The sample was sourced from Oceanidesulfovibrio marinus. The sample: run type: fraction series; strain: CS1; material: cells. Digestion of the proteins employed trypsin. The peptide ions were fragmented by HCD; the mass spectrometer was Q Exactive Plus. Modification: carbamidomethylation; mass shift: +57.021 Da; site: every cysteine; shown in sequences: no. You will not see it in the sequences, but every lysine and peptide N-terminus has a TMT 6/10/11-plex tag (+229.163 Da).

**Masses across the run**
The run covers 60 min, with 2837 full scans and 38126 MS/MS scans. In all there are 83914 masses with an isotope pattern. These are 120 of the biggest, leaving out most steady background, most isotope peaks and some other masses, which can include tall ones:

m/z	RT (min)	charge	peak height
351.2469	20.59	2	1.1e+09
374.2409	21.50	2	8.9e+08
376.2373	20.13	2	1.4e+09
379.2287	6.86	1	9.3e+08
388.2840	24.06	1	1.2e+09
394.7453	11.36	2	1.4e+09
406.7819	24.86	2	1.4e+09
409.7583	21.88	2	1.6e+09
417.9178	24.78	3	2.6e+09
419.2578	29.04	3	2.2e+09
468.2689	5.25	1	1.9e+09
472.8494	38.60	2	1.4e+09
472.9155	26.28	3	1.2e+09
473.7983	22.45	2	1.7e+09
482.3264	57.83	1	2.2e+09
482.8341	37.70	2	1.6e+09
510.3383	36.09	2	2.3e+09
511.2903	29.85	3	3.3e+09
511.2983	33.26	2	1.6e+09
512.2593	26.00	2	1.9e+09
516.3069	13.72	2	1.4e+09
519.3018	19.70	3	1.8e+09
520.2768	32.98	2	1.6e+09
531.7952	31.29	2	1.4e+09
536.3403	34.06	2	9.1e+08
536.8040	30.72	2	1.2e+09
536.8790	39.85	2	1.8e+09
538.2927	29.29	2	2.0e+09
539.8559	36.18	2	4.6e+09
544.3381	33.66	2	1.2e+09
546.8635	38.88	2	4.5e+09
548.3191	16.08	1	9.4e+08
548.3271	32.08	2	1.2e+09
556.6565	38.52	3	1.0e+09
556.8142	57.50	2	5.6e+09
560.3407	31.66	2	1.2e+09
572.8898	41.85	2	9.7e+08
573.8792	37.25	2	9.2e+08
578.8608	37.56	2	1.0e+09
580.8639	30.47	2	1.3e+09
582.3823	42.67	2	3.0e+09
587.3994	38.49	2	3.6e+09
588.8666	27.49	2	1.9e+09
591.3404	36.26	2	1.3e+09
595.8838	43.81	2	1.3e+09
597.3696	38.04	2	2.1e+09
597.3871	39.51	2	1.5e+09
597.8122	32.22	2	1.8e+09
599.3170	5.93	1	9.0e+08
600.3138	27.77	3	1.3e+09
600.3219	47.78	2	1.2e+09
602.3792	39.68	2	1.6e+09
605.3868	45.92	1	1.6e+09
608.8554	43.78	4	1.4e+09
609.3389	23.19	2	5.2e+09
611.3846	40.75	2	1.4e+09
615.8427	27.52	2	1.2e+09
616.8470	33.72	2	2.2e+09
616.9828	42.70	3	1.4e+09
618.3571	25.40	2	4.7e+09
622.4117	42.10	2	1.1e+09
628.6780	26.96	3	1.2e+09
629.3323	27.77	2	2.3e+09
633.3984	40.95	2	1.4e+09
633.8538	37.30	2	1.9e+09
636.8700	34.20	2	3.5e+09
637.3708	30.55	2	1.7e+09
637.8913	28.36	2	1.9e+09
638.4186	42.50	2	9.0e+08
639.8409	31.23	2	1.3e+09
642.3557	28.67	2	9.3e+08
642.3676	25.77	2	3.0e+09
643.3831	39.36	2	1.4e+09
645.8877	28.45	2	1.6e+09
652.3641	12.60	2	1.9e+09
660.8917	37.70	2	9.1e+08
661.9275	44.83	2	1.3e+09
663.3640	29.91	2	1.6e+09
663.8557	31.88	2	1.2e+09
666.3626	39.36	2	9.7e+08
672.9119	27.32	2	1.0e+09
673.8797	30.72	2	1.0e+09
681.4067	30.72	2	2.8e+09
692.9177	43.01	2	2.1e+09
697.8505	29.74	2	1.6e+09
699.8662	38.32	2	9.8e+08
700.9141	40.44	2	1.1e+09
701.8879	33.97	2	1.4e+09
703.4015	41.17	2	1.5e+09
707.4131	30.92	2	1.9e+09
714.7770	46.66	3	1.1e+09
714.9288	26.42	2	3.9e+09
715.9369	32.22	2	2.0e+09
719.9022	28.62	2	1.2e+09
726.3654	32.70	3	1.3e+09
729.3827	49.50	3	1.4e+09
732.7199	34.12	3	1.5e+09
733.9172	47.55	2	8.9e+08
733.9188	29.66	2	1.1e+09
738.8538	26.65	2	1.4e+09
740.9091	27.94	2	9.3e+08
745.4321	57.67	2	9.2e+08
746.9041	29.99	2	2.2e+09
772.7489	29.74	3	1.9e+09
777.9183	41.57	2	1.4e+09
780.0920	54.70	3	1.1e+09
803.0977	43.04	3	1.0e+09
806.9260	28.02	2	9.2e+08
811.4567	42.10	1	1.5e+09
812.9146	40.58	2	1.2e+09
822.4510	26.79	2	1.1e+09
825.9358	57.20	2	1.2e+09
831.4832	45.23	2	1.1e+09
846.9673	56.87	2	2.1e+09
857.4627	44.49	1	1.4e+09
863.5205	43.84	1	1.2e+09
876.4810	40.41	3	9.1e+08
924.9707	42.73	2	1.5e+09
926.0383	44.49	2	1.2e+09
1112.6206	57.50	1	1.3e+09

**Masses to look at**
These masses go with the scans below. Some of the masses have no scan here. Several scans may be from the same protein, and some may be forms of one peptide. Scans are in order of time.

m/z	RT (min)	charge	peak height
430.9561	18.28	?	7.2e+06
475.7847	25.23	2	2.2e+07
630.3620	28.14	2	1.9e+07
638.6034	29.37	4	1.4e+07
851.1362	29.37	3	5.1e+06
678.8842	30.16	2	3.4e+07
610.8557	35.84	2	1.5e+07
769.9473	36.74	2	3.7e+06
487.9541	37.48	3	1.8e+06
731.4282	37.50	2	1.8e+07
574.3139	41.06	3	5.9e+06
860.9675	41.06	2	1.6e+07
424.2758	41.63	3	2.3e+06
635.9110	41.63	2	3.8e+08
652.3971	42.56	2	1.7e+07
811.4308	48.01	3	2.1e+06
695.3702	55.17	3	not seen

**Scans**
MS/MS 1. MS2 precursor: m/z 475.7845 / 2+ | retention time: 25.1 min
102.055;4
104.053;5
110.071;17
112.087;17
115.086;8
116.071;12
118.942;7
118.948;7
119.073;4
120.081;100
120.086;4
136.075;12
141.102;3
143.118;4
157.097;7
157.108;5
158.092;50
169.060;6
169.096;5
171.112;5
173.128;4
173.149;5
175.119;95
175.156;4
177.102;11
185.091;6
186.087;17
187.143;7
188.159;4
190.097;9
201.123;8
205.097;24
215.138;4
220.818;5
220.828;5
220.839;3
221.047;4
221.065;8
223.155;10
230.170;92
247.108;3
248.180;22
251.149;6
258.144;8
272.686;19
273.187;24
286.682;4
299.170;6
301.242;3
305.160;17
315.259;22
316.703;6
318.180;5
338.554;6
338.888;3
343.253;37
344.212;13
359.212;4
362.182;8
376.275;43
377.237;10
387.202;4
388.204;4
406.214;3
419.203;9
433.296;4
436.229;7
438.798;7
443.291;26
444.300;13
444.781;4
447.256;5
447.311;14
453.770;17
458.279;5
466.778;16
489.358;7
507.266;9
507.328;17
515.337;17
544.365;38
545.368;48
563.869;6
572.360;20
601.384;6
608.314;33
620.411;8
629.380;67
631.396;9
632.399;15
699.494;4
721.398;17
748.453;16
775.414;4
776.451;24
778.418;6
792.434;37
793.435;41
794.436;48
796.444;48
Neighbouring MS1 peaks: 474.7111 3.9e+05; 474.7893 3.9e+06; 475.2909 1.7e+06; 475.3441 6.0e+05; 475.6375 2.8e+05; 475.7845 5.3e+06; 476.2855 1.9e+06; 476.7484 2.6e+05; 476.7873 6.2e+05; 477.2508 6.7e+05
Explained peaks:
| m/z | ion |
|---|---|
| 175.119 | y1 +R |
| 436.229 | y4 +GGF |
| 507.266 | y5 +A |
| 608.314 | y6 +T |
| 343.253 | b1 +L |
| 444.300 | b2 +T |
| 515.337 | b3 +A |
| 572.360 | b4 +G |
| 629.380 | b5 +G |
| 776.451 | b6 +F |
| 157.108 | y1-H2O |
| 158.092 | y1-NH3 |
| 305.160 | y2-NH3 |
| 362.182 | y3-NH3 |
| 419.203 | y4-NH3 |
| 315.259 | a1 |
| 544.365 | a4 |
| 601.384 | a5 |
| 748.453 | a6 |
| 466.778 | precursor-H2O++ |
| 186.087 | int(AGG) |
| 112.087 | Imm-R-NH3 |
| 120.081 | Imm-F |
| 230.170 | cleaved tag |
Proposed sequence: LTAGGFR, almost certain

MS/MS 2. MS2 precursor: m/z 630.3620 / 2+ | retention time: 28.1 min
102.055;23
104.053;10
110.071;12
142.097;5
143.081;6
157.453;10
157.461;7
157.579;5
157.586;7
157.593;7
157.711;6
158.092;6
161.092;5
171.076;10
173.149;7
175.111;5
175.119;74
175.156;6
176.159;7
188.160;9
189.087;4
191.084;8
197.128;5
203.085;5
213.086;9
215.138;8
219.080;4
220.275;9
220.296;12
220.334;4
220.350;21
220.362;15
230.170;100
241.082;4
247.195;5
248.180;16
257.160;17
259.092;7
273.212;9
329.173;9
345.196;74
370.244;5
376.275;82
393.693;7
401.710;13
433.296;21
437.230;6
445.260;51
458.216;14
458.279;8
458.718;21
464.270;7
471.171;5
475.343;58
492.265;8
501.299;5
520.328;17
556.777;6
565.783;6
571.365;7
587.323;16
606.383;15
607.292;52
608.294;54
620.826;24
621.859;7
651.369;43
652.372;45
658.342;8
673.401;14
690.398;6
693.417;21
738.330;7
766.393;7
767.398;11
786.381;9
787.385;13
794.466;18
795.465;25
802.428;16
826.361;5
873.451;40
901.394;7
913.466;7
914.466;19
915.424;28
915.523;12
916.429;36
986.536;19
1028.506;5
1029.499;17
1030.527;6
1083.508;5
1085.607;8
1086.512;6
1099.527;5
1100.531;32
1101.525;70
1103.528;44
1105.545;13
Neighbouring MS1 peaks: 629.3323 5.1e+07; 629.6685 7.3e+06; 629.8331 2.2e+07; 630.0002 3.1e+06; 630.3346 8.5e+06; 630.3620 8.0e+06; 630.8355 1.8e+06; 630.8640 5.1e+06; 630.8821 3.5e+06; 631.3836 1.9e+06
Explained peaks:
| m/z | ion |
|---|---|
| 175.119 | y1 +R |
| 673.401 | y7 |
| 915.523 | y9 +LE |
| 345.196 | b1 +D |
| 458.279 | b2 +L |
| 587.323 | b3 +E |
| 873.451 | b7 |
| 986.536 | b8 +I |
| 1085.607 | b9 +V |
| 158.092 | y1-NH3 |
| 257.160 | y2-NH3 |
| 370.244 | y3-NH3 |
| 102.055 | Imm-E |
| 230.170 | cleaved tag |
Proposed sequence: DLESAGAIVR, almost certain
Likely co-fragmented peptide: DFDMSGK (2+), giving y1 376.275, y2 433.296, b2 492.265, y3 520.328, b3 607.292, y4 651.369, b4 738.330, y5 766.393, y6 913.466

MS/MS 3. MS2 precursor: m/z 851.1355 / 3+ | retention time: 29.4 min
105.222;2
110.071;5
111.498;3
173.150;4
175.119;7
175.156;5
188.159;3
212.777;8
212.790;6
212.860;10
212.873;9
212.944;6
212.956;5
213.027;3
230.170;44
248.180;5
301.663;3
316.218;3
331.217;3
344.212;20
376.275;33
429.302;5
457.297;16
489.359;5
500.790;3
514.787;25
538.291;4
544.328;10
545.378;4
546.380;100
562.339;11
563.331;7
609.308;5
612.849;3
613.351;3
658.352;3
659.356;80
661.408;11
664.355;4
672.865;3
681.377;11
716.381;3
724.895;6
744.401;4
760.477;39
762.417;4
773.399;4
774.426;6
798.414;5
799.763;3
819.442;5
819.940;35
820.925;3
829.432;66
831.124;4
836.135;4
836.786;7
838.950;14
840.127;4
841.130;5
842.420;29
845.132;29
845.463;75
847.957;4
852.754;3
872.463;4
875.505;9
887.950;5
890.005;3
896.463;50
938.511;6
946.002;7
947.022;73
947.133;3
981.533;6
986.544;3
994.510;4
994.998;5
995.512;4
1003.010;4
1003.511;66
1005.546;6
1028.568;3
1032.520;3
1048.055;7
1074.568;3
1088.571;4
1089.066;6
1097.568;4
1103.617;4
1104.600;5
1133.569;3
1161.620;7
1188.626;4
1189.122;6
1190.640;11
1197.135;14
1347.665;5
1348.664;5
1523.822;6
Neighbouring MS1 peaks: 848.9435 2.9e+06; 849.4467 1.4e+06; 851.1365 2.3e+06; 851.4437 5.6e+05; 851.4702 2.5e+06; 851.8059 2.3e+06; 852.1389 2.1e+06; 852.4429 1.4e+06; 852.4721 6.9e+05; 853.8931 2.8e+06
Explained peaks:
| m/z | ion |
|---|---|
| 376.275 | y1 +K |
| 489.359 | y2 +L |
| 546.380 | y3 +G |
| 661.408 | y4 +D |
| 760.477 | y5 +V |
| 875.505 | y6 +D |
| 1103.617 | y8 +VE |
| 1190.640 | y9 +S |
| 664.355 | y10++ +H |
| 1523.822 | y12 +PV |
| 762.417 | y12++ |
| 890.005 | y14++ +VR |
| 947.022 | y15++ +N |
| 1048.055 | y17++ +SN[Deamidated] |
| 1104.600 | y18++ +L |
| 344.212 | b1 +N |
| 457.297 | b2 +L |
| 544.328 | b3 +S |
| 659.356 | b4 +N[Deamidated] |
| 773.399 | b5 +N |
| 872.463 | b6 +V |
| 1028.568 | b7 +R |
| 514.787 | b7++ |
| 612.849 | b9++ +PV |
| 681.377 | b10++ +H |
| 724.895 | b11++ +S |
| 774.426 | b12++ +V |
| 838.950 | b13++ +E |
| 896.463 | b14++ +D |
| 946.002 | b15++ +V |
| 1003.511 | b16++ +D |
| 1088.571 | b18++ +GL |
| 986.544 | y7-H2O |
| 938.511 | y15-NH3++ |
| 672.865 | b10-NH3++ |
| 716.381 | b11-NH3++ |
| 887.950 | b14-NH3++ |
| 994.510 | b16-H2O++ |
| 994.998 | b16-NH3++ |
| 316.218 | a1 |
| 429.302 | a2 |
| 845.132 | precursor-H2O+++ |
| 845.463 | precursor-NH3+++ |
| 110.071 | Imm-H |
| 230.170 | cleaved tag |
| 613.351 | b9++ isotope |
| 1089.066 | b18++ isotope |
Proposed sequence: NLSN[Deamidated]NVRPVHSVEDVDGLK, almost certain

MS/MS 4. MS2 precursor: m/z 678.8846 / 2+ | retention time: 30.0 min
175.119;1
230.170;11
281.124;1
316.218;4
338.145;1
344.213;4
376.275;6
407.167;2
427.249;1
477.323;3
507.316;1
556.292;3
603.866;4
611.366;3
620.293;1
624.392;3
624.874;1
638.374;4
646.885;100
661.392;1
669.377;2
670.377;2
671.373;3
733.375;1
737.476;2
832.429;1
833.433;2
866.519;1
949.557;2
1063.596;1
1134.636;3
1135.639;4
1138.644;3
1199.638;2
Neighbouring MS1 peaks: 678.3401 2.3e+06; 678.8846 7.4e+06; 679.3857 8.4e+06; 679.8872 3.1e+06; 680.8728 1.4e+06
Explained peaks:
| m/z | ion |
|---|---|
| 376.275 | y1 +K |
| 477.323 | y2 +T |
| 624.392 | y3 +F |
| 737.476 | y4 +L |
| 866.519 | y5 +E |
| 344.213 | b1 +N |
| 620.293 | b3 +M[Oxidation]E |
| 733.375 | b4 +L |
| 949.557 | y6-CH4SO |
| 427.249 | b2-CH4SO |
| 556.292 | b3-CH4SO |
| 669.377 | b4-CH4SO |
| 316.218 | a1 |
| 646.885 | precursor-CH4SO++ |
| 230.170 | cleaved tag |
Proposed sequence: NM[Oxidation]ELFTK, almost certain

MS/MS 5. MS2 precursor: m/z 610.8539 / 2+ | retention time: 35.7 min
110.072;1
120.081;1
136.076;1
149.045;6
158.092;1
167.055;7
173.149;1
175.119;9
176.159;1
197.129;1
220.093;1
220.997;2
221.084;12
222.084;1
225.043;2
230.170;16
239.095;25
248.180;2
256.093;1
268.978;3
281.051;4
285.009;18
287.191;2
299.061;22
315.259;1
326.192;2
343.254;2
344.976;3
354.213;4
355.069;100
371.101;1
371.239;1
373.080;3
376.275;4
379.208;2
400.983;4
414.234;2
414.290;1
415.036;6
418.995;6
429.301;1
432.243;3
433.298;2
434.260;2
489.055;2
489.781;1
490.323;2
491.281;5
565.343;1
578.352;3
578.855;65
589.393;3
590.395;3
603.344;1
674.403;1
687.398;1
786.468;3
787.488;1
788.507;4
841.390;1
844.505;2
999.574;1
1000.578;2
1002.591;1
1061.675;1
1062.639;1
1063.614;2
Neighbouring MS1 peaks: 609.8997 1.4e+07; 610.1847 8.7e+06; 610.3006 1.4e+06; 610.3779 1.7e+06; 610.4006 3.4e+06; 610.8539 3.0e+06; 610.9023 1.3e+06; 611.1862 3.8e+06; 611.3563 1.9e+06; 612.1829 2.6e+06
Explained peaks:
| m/z | ion |
|---|---|
| 175.119 | y1 +R |
| 371.239 | y3 +PV |
| 674.403 | y6 +GFV |
| 787.488 | y7 +I |
| 844.505 | y8 +G |
| 158.092 | y1-NH3 |
| 354.213 | y3-NH3 |
| 786.468 | b6-CH4SO |
| 578.855 | precursor-CH4SO++ |
| 120.081 | Imm-F |
| 230.170 | cleaved tag |
Proposed sequence: M[Oxidation]GIGFVPVR, highly likely

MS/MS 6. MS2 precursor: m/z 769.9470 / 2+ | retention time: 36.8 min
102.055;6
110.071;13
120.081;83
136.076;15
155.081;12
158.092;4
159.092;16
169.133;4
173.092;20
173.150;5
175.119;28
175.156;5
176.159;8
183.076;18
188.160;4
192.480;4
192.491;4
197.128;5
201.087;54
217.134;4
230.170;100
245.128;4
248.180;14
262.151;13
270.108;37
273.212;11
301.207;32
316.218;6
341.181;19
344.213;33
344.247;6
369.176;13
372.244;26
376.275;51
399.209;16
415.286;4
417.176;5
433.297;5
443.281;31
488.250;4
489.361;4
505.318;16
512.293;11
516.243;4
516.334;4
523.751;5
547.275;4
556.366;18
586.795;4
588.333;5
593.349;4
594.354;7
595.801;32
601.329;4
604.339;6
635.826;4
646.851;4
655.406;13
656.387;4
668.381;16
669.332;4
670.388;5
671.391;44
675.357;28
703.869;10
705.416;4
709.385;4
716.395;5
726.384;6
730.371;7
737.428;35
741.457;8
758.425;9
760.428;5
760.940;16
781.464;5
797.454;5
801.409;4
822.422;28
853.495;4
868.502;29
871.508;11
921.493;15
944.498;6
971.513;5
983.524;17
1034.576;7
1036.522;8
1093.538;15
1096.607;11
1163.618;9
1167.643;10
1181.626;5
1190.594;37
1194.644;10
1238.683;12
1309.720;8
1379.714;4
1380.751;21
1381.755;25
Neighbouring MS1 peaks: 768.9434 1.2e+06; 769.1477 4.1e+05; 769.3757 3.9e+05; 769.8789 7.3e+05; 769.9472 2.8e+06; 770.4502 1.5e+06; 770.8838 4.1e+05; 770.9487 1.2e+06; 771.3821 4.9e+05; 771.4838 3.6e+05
Explained peaks:
| m/z | ion |
|---|---|
| 376.275 | y1 +K |
| 505.318 | y2 +E |
| 668.381 | y3 +Y |
| 781.464 | y4 +L |
| 868.502 | y5 +S |
| 983.524 | y6 +D |
| 1096.607 | y7 +I |
| 1167.643 | y8 +A |
| 1238.683 | y9 +A |
| 301.207 | b1 +A |
| 372.244 | b2 +A |
| 443.281 | b3 +A |
| 556.366 | b4 +I |
| 671.391 | b5 +D |
| 758.425 | b6 +S |
| 871.508 | b7 +L |
| 1034.576 | b8 +Y |
| 1163.618 | b9 +E |
| 853.495 | b7-H2O |
| 273.212 | a1 |
| 344.247 | a2 |
| 415.286 | a3 |
| 760.940 | precursor-H2O++ |
| 102.055 | Imm-E |
| 136.076 | Imm-Y |
| 230.170 | cleaved tag |
Proposed sequence: AAAIDSLYEK, almost certain

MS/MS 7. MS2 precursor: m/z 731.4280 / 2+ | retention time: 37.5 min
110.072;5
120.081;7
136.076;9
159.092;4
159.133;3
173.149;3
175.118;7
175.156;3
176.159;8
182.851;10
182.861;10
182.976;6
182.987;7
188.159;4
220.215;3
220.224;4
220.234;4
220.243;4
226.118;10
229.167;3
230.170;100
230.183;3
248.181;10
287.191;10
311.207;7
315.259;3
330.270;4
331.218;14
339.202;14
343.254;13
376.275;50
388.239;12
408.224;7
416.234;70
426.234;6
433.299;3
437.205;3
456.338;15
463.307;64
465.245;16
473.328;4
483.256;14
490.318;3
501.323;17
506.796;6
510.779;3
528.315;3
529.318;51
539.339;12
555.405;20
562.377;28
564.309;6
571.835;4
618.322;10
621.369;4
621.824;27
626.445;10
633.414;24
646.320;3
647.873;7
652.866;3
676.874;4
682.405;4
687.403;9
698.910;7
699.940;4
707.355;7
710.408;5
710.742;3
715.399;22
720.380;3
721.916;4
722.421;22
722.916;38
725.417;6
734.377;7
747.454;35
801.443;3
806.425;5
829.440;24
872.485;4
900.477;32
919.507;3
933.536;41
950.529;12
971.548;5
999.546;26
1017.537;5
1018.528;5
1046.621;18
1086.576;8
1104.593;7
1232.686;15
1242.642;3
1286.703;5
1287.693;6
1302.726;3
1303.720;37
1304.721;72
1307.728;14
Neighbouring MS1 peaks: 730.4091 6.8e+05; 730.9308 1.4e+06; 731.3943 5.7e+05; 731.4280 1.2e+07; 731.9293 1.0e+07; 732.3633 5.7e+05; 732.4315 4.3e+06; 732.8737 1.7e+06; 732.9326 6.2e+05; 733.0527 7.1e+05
Explained peaks:
| m/z | ion |
|---|---|
| 376.275 | y1 +K |
| 463.307 | y2 +S |
| 562.377 | y3 +V |
| 633.414 | y4 +A |
| 747.454 | y5 +N |
| 933.536 | y6 +W |
| 1046.621 | y7 +I |
| 287.191 | b1 +G |
| 416.234 | b2 +E |
| 529.318 | b3 +I |
| 715.399 | b4 +W |
| 829.440 | b5 +N |
| 900.477 | b6 +A |
| 999.546 | b7 +V |
| 1086.576 | b8 +S |
| 388.239 | a2 |
| 501.323 | a3 |
| 687.403 | a4 |
| 801.443 | a5 |
| 872.485 | a6 |
| 971.548 | a7 |
| 722.421 | precursor-H2O++ |
| 722.916 | precursor-NH3++ |
| 159.092 | Imm-W |
| 230.170 | cleaved tag |
Proposed sequence: GEIWNAVSK, almost certain

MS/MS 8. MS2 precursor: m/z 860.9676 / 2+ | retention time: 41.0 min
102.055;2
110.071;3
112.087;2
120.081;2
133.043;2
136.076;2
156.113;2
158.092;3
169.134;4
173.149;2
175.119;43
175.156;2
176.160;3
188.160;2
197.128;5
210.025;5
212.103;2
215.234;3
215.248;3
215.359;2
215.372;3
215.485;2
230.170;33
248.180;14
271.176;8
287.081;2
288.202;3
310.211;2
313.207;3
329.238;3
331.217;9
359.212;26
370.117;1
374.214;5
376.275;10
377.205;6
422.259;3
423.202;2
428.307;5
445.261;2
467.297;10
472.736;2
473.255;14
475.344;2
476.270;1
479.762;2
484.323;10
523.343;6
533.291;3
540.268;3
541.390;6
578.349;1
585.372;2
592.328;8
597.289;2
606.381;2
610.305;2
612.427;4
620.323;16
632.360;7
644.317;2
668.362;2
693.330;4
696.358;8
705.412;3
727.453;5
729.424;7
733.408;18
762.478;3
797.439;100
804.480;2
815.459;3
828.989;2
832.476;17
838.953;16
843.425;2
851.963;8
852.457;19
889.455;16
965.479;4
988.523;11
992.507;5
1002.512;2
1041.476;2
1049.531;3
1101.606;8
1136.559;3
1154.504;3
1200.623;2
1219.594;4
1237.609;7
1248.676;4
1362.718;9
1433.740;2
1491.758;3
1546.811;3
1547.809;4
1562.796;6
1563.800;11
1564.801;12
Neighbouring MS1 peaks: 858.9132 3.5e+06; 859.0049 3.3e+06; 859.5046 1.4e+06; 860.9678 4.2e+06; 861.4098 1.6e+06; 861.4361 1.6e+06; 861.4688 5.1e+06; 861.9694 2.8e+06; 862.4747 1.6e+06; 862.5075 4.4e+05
Explained peaks:
| m/z | ion |
|---|---|
| 175.119 | y1 +R |
| 288.202 | y2 +I |
| 484.323 | y4 +PV |
| 585.372 | y5 +T |
| 729.424 | y7 +GS |
| 889.455 | y8 +C |
| 988.523 | y9 +V |
| 1101.606 | y10 +L |
| 1248.676 | y11 +F |
| 1362.718 | y12 +N |
| 359.212 | b1 +E |
| 473.255 | b2 +N |
| 620.323 | b3 +F |
| 733.408 | b4 +L |
| 832.476 | b5 +V |
| 992.507 | b6 +C |
| 1049.531 | b7 +G |
| 1136.559 | b8 +S |
| 1237.609 | b9 +T |
| 1433.740 | b11 +PV |
| 1546.811 | b12 +I |
| 158.092 | y1-NH3 |
| 271.176 | y2-NH3 |
| 467.297 | y4-NH3 |
| 1219.594 | b9-H2O |
| 331.217 | a1 |
| 445.261 | a2 |
| 592.328 | a3 |
| 705.412 | a4 |
| 804.480 | a5 |
| 851.963 | precursor-H2O++ |
| 852.457 | precursor-NH3++ |
| 169.134 | int(PV-CO) |
| 197.128 | int(PV) |
| 310.211 | int(PVI) |
| 102.055 | Imm-E |
| 112.087 | Imm-R-NH3 |
| 120.081 | Imm-F |
| 133.043 | Imm-C(cam) |
| 230.170 | cleaved tag |
| 1547.809 | b12 isotope |
Proposed sequence: ENFLVCGSTPVIR, almost certain

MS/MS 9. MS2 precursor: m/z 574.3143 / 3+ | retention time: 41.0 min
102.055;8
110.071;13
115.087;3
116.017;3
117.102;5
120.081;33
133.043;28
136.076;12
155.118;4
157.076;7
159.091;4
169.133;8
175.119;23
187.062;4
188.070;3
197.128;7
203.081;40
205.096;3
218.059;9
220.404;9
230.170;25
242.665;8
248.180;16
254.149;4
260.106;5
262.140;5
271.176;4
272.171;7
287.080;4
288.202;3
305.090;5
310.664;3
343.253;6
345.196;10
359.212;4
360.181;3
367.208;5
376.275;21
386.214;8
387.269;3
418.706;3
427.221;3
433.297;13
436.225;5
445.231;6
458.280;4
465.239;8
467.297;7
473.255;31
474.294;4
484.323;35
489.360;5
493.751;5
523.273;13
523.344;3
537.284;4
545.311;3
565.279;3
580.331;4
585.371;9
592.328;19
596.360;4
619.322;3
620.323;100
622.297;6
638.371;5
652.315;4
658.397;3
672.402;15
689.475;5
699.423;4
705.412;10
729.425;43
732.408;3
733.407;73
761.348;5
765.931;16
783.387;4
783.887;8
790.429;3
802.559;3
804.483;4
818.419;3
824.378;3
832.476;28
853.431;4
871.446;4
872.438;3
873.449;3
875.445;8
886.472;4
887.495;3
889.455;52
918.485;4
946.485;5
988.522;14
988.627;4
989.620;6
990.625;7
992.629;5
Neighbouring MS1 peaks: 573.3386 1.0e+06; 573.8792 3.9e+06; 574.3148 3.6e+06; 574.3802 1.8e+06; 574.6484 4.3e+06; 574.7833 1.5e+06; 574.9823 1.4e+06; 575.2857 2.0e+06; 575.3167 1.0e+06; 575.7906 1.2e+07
Same neutral mass as scan 8, at another charge and at about the same time. The peaks in common include that scan's b5, y1, y2, y4, y5, y7, y8 and y9.
Explained peaks:
| m/z | ion |
|---|---|
| 175.119 | y1 +R |
| 288.202 | y2 +I |
| 387.269 | y3 +V |
| 484.323 | y4 +P |
| 242.665 | y4++ |
| 585.371 | y5 +T |
| 672.402 | y6 +S |
| 729.425 | y7 +G |
| 889.455 | y8 +C |
| 445.231 | y8++ |
| 988.522 | y9 +V |
| 359.212 | b1 +E |
| 473.255 | b2 +N |
| 620.323 | b3 +F |
| 733.407 | b4 +L |
| 832.476 | b5 +V |
| 271.176 | y2-NH3 |
| 467.297 | y4-NH3 |
| 871.446 | y8-H2O |
| 436.225 | y8-H2O++ |
| 592.328 | a3 |
| 705.412 | a4 |
| 804.483 | a5 |
| 169.133 | int(PV-CO) |
| 197.128 | int(PV) |
| 218.059 | int(CG) |
| 260.106 | int(VC) |
| 287.080 | int(CGS-H2O) |
| 305.090 | int(CGS) |
| 102.055 | Imm-E |
| 120.081 | Imm-F |
| 133.043 | Imm-C(cam) |
| 230.170 | cleaved tag |
Proposed sequence: ENFLVCGSTPVIR, almost certain

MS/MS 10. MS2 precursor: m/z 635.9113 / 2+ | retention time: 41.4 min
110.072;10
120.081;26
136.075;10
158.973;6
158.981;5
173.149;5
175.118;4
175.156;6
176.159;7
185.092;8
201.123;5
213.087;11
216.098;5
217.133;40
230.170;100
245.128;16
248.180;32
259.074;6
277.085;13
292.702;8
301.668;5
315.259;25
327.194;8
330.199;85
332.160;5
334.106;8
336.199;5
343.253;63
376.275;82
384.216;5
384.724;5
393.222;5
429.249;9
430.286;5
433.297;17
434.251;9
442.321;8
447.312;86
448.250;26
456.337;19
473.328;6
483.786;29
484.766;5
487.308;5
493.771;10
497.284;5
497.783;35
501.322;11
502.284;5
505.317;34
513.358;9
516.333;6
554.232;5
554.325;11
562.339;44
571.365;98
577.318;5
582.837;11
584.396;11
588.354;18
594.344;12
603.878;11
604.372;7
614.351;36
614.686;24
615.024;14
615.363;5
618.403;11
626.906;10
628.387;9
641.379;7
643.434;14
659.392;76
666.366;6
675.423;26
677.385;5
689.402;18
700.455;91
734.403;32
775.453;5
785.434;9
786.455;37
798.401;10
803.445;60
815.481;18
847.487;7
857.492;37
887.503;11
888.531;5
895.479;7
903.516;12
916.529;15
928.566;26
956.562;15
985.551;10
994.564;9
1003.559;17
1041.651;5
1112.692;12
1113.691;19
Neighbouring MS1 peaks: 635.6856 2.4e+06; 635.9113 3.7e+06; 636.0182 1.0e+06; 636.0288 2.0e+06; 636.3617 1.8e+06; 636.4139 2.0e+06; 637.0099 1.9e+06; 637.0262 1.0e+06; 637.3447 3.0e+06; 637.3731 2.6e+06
Explained peaks:
| m/z | ion |
|---|---|
| 376.275 | y1 +K |
| 433.297 | y2 +G |
| 643.434 | y4 +PL |
| 700.455 | y5 +G |
| 815.481 | y6 +D |
| 928.566 | y7 +L |
| 343.253 | b1 +I |
| 456.337 | b2 +L |
| 571.365 | b3 +D |
| 628.387 | b4 +G |
| 315.259 | a1 |
| 626.906 | precursor-H2O++ |
| 230.170 | cleaved tag |
Proposed sequence: ILDGPLGK, almost certain
Likely co-fragmented peptide: LVAASDAVM[Oxidation]EGLEK (3+), giving b2 442.321, y2 505.317, b3 513.358, b4 584.396, y3 618.403, y4 675.423, b6 786.455, b7 857.492, b8 956.562

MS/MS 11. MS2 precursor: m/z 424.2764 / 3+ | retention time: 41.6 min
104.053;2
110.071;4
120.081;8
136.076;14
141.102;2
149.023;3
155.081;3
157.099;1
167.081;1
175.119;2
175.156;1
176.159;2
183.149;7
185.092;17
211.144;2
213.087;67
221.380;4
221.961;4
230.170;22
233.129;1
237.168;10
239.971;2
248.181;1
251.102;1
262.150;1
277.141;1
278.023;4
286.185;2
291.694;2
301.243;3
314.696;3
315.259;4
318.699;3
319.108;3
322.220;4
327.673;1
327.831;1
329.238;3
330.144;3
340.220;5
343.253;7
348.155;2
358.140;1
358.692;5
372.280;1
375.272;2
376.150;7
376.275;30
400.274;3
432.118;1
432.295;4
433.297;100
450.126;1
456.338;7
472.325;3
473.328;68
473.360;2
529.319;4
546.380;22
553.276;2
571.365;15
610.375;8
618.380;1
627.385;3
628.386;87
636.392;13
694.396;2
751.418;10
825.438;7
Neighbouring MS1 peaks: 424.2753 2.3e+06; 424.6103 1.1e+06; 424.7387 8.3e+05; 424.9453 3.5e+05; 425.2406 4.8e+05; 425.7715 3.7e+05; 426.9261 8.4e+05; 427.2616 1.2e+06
Same neutral mass as scan 10, in a different charge state and at about the same time. Shared peaks include scan 10's b1, b2, b3, b4, y1 and y2.
Explained peaks:
| m/z | ion |
|---|---|
| 376.275 | y1 +K |
| 433.297 | y2 +G |
| 546.380 | y3 +L |
| 322.220 | y4++ +P |
| 343.253 | b1 +I |
| 456.338 | b2 +L |
| 571.365 | b3 +D |
| 628.386 | b4 +G |
| 610.375 | b4-H2O |
| 315.259 | a1 |
| 155.081 | int(GP) |
| 183.149 | int(PL-CO) |
| 211.144 | int(PL) |
| 230.170 | cleaved tag |
Proposed sequence: ILDGPLGK, almost certain

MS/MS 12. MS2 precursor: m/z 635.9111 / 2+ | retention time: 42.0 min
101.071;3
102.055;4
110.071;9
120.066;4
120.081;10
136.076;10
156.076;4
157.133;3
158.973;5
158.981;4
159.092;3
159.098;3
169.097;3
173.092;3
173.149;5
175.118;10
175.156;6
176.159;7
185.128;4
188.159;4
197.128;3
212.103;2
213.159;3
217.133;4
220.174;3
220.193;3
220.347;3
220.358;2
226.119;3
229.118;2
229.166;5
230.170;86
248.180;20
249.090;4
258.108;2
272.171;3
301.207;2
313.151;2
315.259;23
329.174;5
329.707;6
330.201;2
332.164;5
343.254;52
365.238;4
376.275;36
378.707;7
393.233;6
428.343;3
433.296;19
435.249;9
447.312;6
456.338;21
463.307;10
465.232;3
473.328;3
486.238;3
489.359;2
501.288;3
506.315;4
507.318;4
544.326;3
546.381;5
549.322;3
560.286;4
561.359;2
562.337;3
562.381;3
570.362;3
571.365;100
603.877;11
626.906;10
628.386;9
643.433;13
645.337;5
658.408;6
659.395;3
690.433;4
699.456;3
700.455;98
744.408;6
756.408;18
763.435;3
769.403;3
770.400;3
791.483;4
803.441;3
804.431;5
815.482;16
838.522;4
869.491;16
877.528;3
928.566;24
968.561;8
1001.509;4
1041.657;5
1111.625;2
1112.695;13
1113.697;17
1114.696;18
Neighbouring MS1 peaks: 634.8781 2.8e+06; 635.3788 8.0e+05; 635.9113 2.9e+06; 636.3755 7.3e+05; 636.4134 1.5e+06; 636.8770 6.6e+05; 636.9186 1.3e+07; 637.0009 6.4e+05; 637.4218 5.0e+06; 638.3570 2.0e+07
Same neutral mass as scan 11, at another charge and at about the same time. Shared peaks include that scan's b1, b2, b3, b4, y1, y2 and y3.
Explained peaks:
| m/z | ion |
|---|---|
| 376.275 | y1 +K |
| 433.296 | y2 +G |
| 546.381 | y3 +L |
| 643.433 | y4 +P |
| 700.455 | y5 +G |
| 815.482 | y6 +D |
| 928.566 | y7 +L |
| 343.254 | b1 +I |
| 456.338 | b2 +L |
| 571.365 | b3 +D |
| 628.386 | b4 +G |
| 838.522 | b6 +PL |
| 877.528 | b7-H2O |
| 315.259 | a1 |
| 428.343 | a2 |
| 626.906 | precursor-H2O++ |
| 229.118 | int(LD) |
| 230.170 | cleaved tag |
Proposed sequence: ILDGPLGK, almost certain

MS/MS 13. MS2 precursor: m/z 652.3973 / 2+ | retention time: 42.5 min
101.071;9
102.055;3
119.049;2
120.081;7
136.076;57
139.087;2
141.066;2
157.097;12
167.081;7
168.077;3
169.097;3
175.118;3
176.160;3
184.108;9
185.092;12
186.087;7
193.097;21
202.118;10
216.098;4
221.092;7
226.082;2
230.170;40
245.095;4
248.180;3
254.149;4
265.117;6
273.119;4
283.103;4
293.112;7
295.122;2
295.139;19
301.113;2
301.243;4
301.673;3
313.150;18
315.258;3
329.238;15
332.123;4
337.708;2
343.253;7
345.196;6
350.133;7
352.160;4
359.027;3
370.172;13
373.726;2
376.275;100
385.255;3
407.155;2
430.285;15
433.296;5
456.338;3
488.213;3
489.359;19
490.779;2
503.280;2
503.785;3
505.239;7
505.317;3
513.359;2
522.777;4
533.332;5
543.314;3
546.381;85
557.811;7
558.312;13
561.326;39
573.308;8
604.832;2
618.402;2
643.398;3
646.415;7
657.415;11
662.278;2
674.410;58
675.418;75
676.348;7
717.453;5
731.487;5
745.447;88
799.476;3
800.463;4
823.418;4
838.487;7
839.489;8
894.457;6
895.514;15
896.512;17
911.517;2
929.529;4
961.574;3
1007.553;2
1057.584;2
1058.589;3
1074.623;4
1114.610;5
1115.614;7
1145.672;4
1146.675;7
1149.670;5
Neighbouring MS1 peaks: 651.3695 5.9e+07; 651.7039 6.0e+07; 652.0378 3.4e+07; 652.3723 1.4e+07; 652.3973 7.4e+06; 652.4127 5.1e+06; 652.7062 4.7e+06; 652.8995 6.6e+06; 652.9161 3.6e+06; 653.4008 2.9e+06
Explained peaks:
| m/z | ion |
|---|---|
| 376.275 | y1 +K |
| 505.317 | y2 +E |
| 618.402 | y3 +L |
| 731.487 | y4 +L |
| 345.196 | b1 +D |
| 573.308 | b3 +LD |
| 799.476 | b5 +LL |
| 430.285 | a2 |
| 643.398 | precursor-H2O++ |
| 102.055 | Imm-E |
| 230.170 | cleaved tag |
Proposed sequence: DLDLLEK, highly likely
Likely co-fragmented peptide: VTMLAPSQGYEGIK (3+), giving y2 489.359, y3 546.381, b3 561.326, b4 674.410, b5 745.447, y5 838.487, y6 895.514, b7 929.529, b8 1057.584, b9 1114.610

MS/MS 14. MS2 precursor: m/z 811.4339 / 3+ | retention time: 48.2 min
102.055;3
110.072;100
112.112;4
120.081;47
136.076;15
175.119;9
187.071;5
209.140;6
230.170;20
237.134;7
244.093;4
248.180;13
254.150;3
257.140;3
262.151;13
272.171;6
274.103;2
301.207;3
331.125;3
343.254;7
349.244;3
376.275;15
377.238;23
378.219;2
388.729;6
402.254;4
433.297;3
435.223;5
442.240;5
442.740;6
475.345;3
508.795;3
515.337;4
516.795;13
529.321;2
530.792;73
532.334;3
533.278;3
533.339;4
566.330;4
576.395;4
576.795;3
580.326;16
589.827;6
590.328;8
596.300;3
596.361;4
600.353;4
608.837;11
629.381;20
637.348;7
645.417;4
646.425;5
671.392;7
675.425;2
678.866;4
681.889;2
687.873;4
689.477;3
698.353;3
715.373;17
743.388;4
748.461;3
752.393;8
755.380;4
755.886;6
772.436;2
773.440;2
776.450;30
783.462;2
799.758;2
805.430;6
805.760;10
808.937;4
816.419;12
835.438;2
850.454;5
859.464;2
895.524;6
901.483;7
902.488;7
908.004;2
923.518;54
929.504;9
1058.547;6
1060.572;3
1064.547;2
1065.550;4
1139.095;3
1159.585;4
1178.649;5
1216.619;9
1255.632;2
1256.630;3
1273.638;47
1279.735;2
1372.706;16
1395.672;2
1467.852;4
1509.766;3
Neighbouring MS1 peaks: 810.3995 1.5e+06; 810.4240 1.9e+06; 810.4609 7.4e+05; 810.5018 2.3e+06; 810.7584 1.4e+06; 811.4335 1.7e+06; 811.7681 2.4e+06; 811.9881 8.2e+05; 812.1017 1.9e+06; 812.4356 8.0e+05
Explained peaks:
| m/z | ion |
|---|---|
| 175.119 | y1 +R |
| 262.151 | y2 +S |
| 715.373 | y6 |
| 816.419 | y7 +T |
| 929.504 | y8 +I |
| 1058.547 | y9 +E |
| 1159.585 | y10 +T |
| 1216.619 | y11 +G |
| 1273.638 | y12 +G |
| 1372.706 | y13 +V |
| 1509.766 | y14 +H |
| 755.380 | y14++ |
| 402.254 | b2 +TA |
| 515.337 | b3 +L |
| 629.381 | b4 +N |
| 776.450 | b5 +F |
| 923.518 | b6 +F |
| 1060.572 | b7 +H |
| 530.792 | b7++ |
| 580.326 | b8++ +V |
| 608.837 | b9++ +G |
| 637.348 | b10++ +G |
| 687.873 | b11++ +T |
| 752.393 | b12++ +E |
| 808.937 | b13++ +I |
| 859.464 | b14++ +T |
| 698.353 | y6-NH3 |
| 1255.632 | y12-H2O |
| 678.866 | b11-H2O++ |
| 743.388 | b12-H2O++ |
| 850.454 | b14-H2O++ |
| 895.524 | a6 |
| 805.430 | precursor-H2O+++ |
| 805.760 | precursor-NH3+++ |
| 209.140 | int(HV-CO) |
| 237.134 | int(HV) |
| 244.093 | int(NE) |
| 331.125 | int(NES) |
| 102.055 | Imm-E |
| 110.072 | Imm-H |
| 120.081 | Imm-F |
| 230.170 | cleaved tag |
| 755.886 | y14++ isotope |
| 1256.630 | y12-H2O isotope |
Proposed sequence: TALNFFHVGGTEITPLNESR, almost certain

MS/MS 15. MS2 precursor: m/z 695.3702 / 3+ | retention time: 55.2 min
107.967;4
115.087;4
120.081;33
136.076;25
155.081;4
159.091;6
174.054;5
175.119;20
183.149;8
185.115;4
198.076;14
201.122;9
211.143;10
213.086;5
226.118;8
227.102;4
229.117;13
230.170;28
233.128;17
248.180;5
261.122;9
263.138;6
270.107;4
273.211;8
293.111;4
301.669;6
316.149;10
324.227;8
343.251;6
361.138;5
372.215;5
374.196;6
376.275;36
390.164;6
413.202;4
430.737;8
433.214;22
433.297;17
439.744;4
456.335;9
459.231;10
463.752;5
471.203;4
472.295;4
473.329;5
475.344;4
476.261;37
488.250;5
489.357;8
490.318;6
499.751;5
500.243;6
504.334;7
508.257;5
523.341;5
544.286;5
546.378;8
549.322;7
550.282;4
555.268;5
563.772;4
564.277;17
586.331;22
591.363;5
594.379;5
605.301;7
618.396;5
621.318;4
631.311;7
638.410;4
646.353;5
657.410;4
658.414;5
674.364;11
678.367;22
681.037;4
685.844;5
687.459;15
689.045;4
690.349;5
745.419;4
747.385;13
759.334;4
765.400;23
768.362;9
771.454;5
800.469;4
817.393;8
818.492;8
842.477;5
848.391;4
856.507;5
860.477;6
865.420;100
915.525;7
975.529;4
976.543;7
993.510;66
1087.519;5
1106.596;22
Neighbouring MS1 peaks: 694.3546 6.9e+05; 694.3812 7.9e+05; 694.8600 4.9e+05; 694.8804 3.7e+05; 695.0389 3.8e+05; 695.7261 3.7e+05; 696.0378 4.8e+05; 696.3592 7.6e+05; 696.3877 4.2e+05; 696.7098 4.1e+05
Explained peaks:
| m/z | ion |
|---|---|
| 175.119 | y1 +R |
| 476.261 | y4 +PGF |
| 605.301 | y5 +E |
| 768.362 | y6 +Y |
| 865.420 | y7 +P |
| 433.214 | y7++ |
| 549.322 | b3 +FTA |
| 678.367 | b4 +E |
| 765.400 | b5 +S |
| 993.510 | b7 +ID |
| 1106.596 | b8 +L |
| 459.231 | y4-NH3 |
| 848.391 | y7-NH3 |
| 747.385 | b5-H2O |
| 860.477 | b6-H2O |
| 155.081 | int(PG) |
| 183.149 | int(IP-CO) |
| 201.122 | int(SI) |
| 211.143 | int(IP) |
| 227.102 | int(EP) |
| 229.117 | int(ID) |
| 233.128 | int(PY-CO) |
| 261.122 | int(PY) |
| 293.111 | int(YE) |
| 316.149 | int(SID) |
| 324.227 | int(LIP) |
| 390.164 | int(PYE) |
| 120.081 | Imm-F |
| 136.076 | Imm-Y |
| 230.170 | cleaved tag |
Proposed sequence: FTAESIDLIPYEPGFR, almost certain

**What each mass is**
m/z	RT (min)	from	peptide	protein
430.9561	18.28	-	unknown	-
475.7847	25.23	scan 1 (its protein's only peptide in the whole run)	LTAGGFR	RsmB/NOP family class I SAM-dependent RNA methyltransferase (A0ABX6NI16) (rests on one peptide)
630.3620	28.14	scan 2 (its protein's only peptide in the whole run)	DLESAGAIVR	Tetratricopeptide repeat protein (A0ABX6NJD2) (rests on one peptide)
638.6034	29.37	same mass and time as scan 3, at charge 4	NLSN[Deamidated]NVRPVHSVEDVDGLK	TRAP transporter substrate-binding protein (A0ABX6NJM5)
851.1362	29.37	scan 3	NLSN[Deamidated]NVRPVHSVEDVDGLK	TRAP transporter substrate-binding protein (A0ABX6NJM5)
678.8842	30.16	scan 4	NM[Oxidation]ELFTK	TRAP transporter substrate-binding protein (A0ABX6NJM5)
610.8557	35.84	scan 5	M[Oxidation]GIGFVPVR	apt
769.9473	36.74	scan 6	AAAIDSLYEK	apt
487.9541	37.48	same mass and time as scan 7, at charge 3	GEIWNAVSK	Nodulation protein NfeD (A0A6P1ZKM7)
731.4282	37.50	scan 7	GEIWNAVSK	Nodulation protein NfeD (A0A6P1ZKM7)
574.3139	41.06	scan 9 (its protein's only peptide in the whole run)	ENFLVCGSTPVIR	Glycosyltransferase (A0ABX6NAS3) (rests on one peptide)
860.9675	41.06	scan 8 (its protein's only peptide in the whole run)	ENFLVCGSTPVIR	Glycosyltransferase (A0ABX6NAS3) (rests on one peptide)
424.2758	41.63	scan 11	ILDGPLGK	TRAP transporter substrate-binding protein (A0ABX6NJM5)
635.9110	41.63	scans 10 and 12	ILDGPLGK	TRAP transporter substrate-binding protein (A0ABX6NJM5)
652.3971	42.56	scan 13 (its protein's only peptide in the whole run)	DLDLLEK	DUF465 domain-containing protein (A0A6P1ZIU7) (rests on one peptide)
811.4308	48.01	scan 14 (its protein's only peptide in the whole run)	TALNFFHVGGTEITPLNESR	histidine kinase (A0ABX6NJI4) (rests on one peptide)
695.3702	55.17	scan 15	FTAESIDLIPYEPGFR	Nodulation protein NfeD (A0A6P1ZKM7)

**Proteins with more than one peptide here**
- Scans 3, 4, 10, 11 and 12: 3 peptides of TRAP transporter substrate-binding protein (E8L03_18850, A0ABX6NJM5). These scans cover residues 118-125, 148-166 and 305-311 of its 327 residues.
- Scans 5 and 6: 2 peptides of Adenine phosphoribosyltransferase (apt, A0A6P1ZHR8). These scans cover residues 34-43 and 70-78 of its 170 residues.
- Scans 7 and 15: 2 peptides of Nodulation protein NfeD (DQK91_04155, A0A6P1ZKM7). These scans cover residues 209-224 and 390-398 of its 425 residues.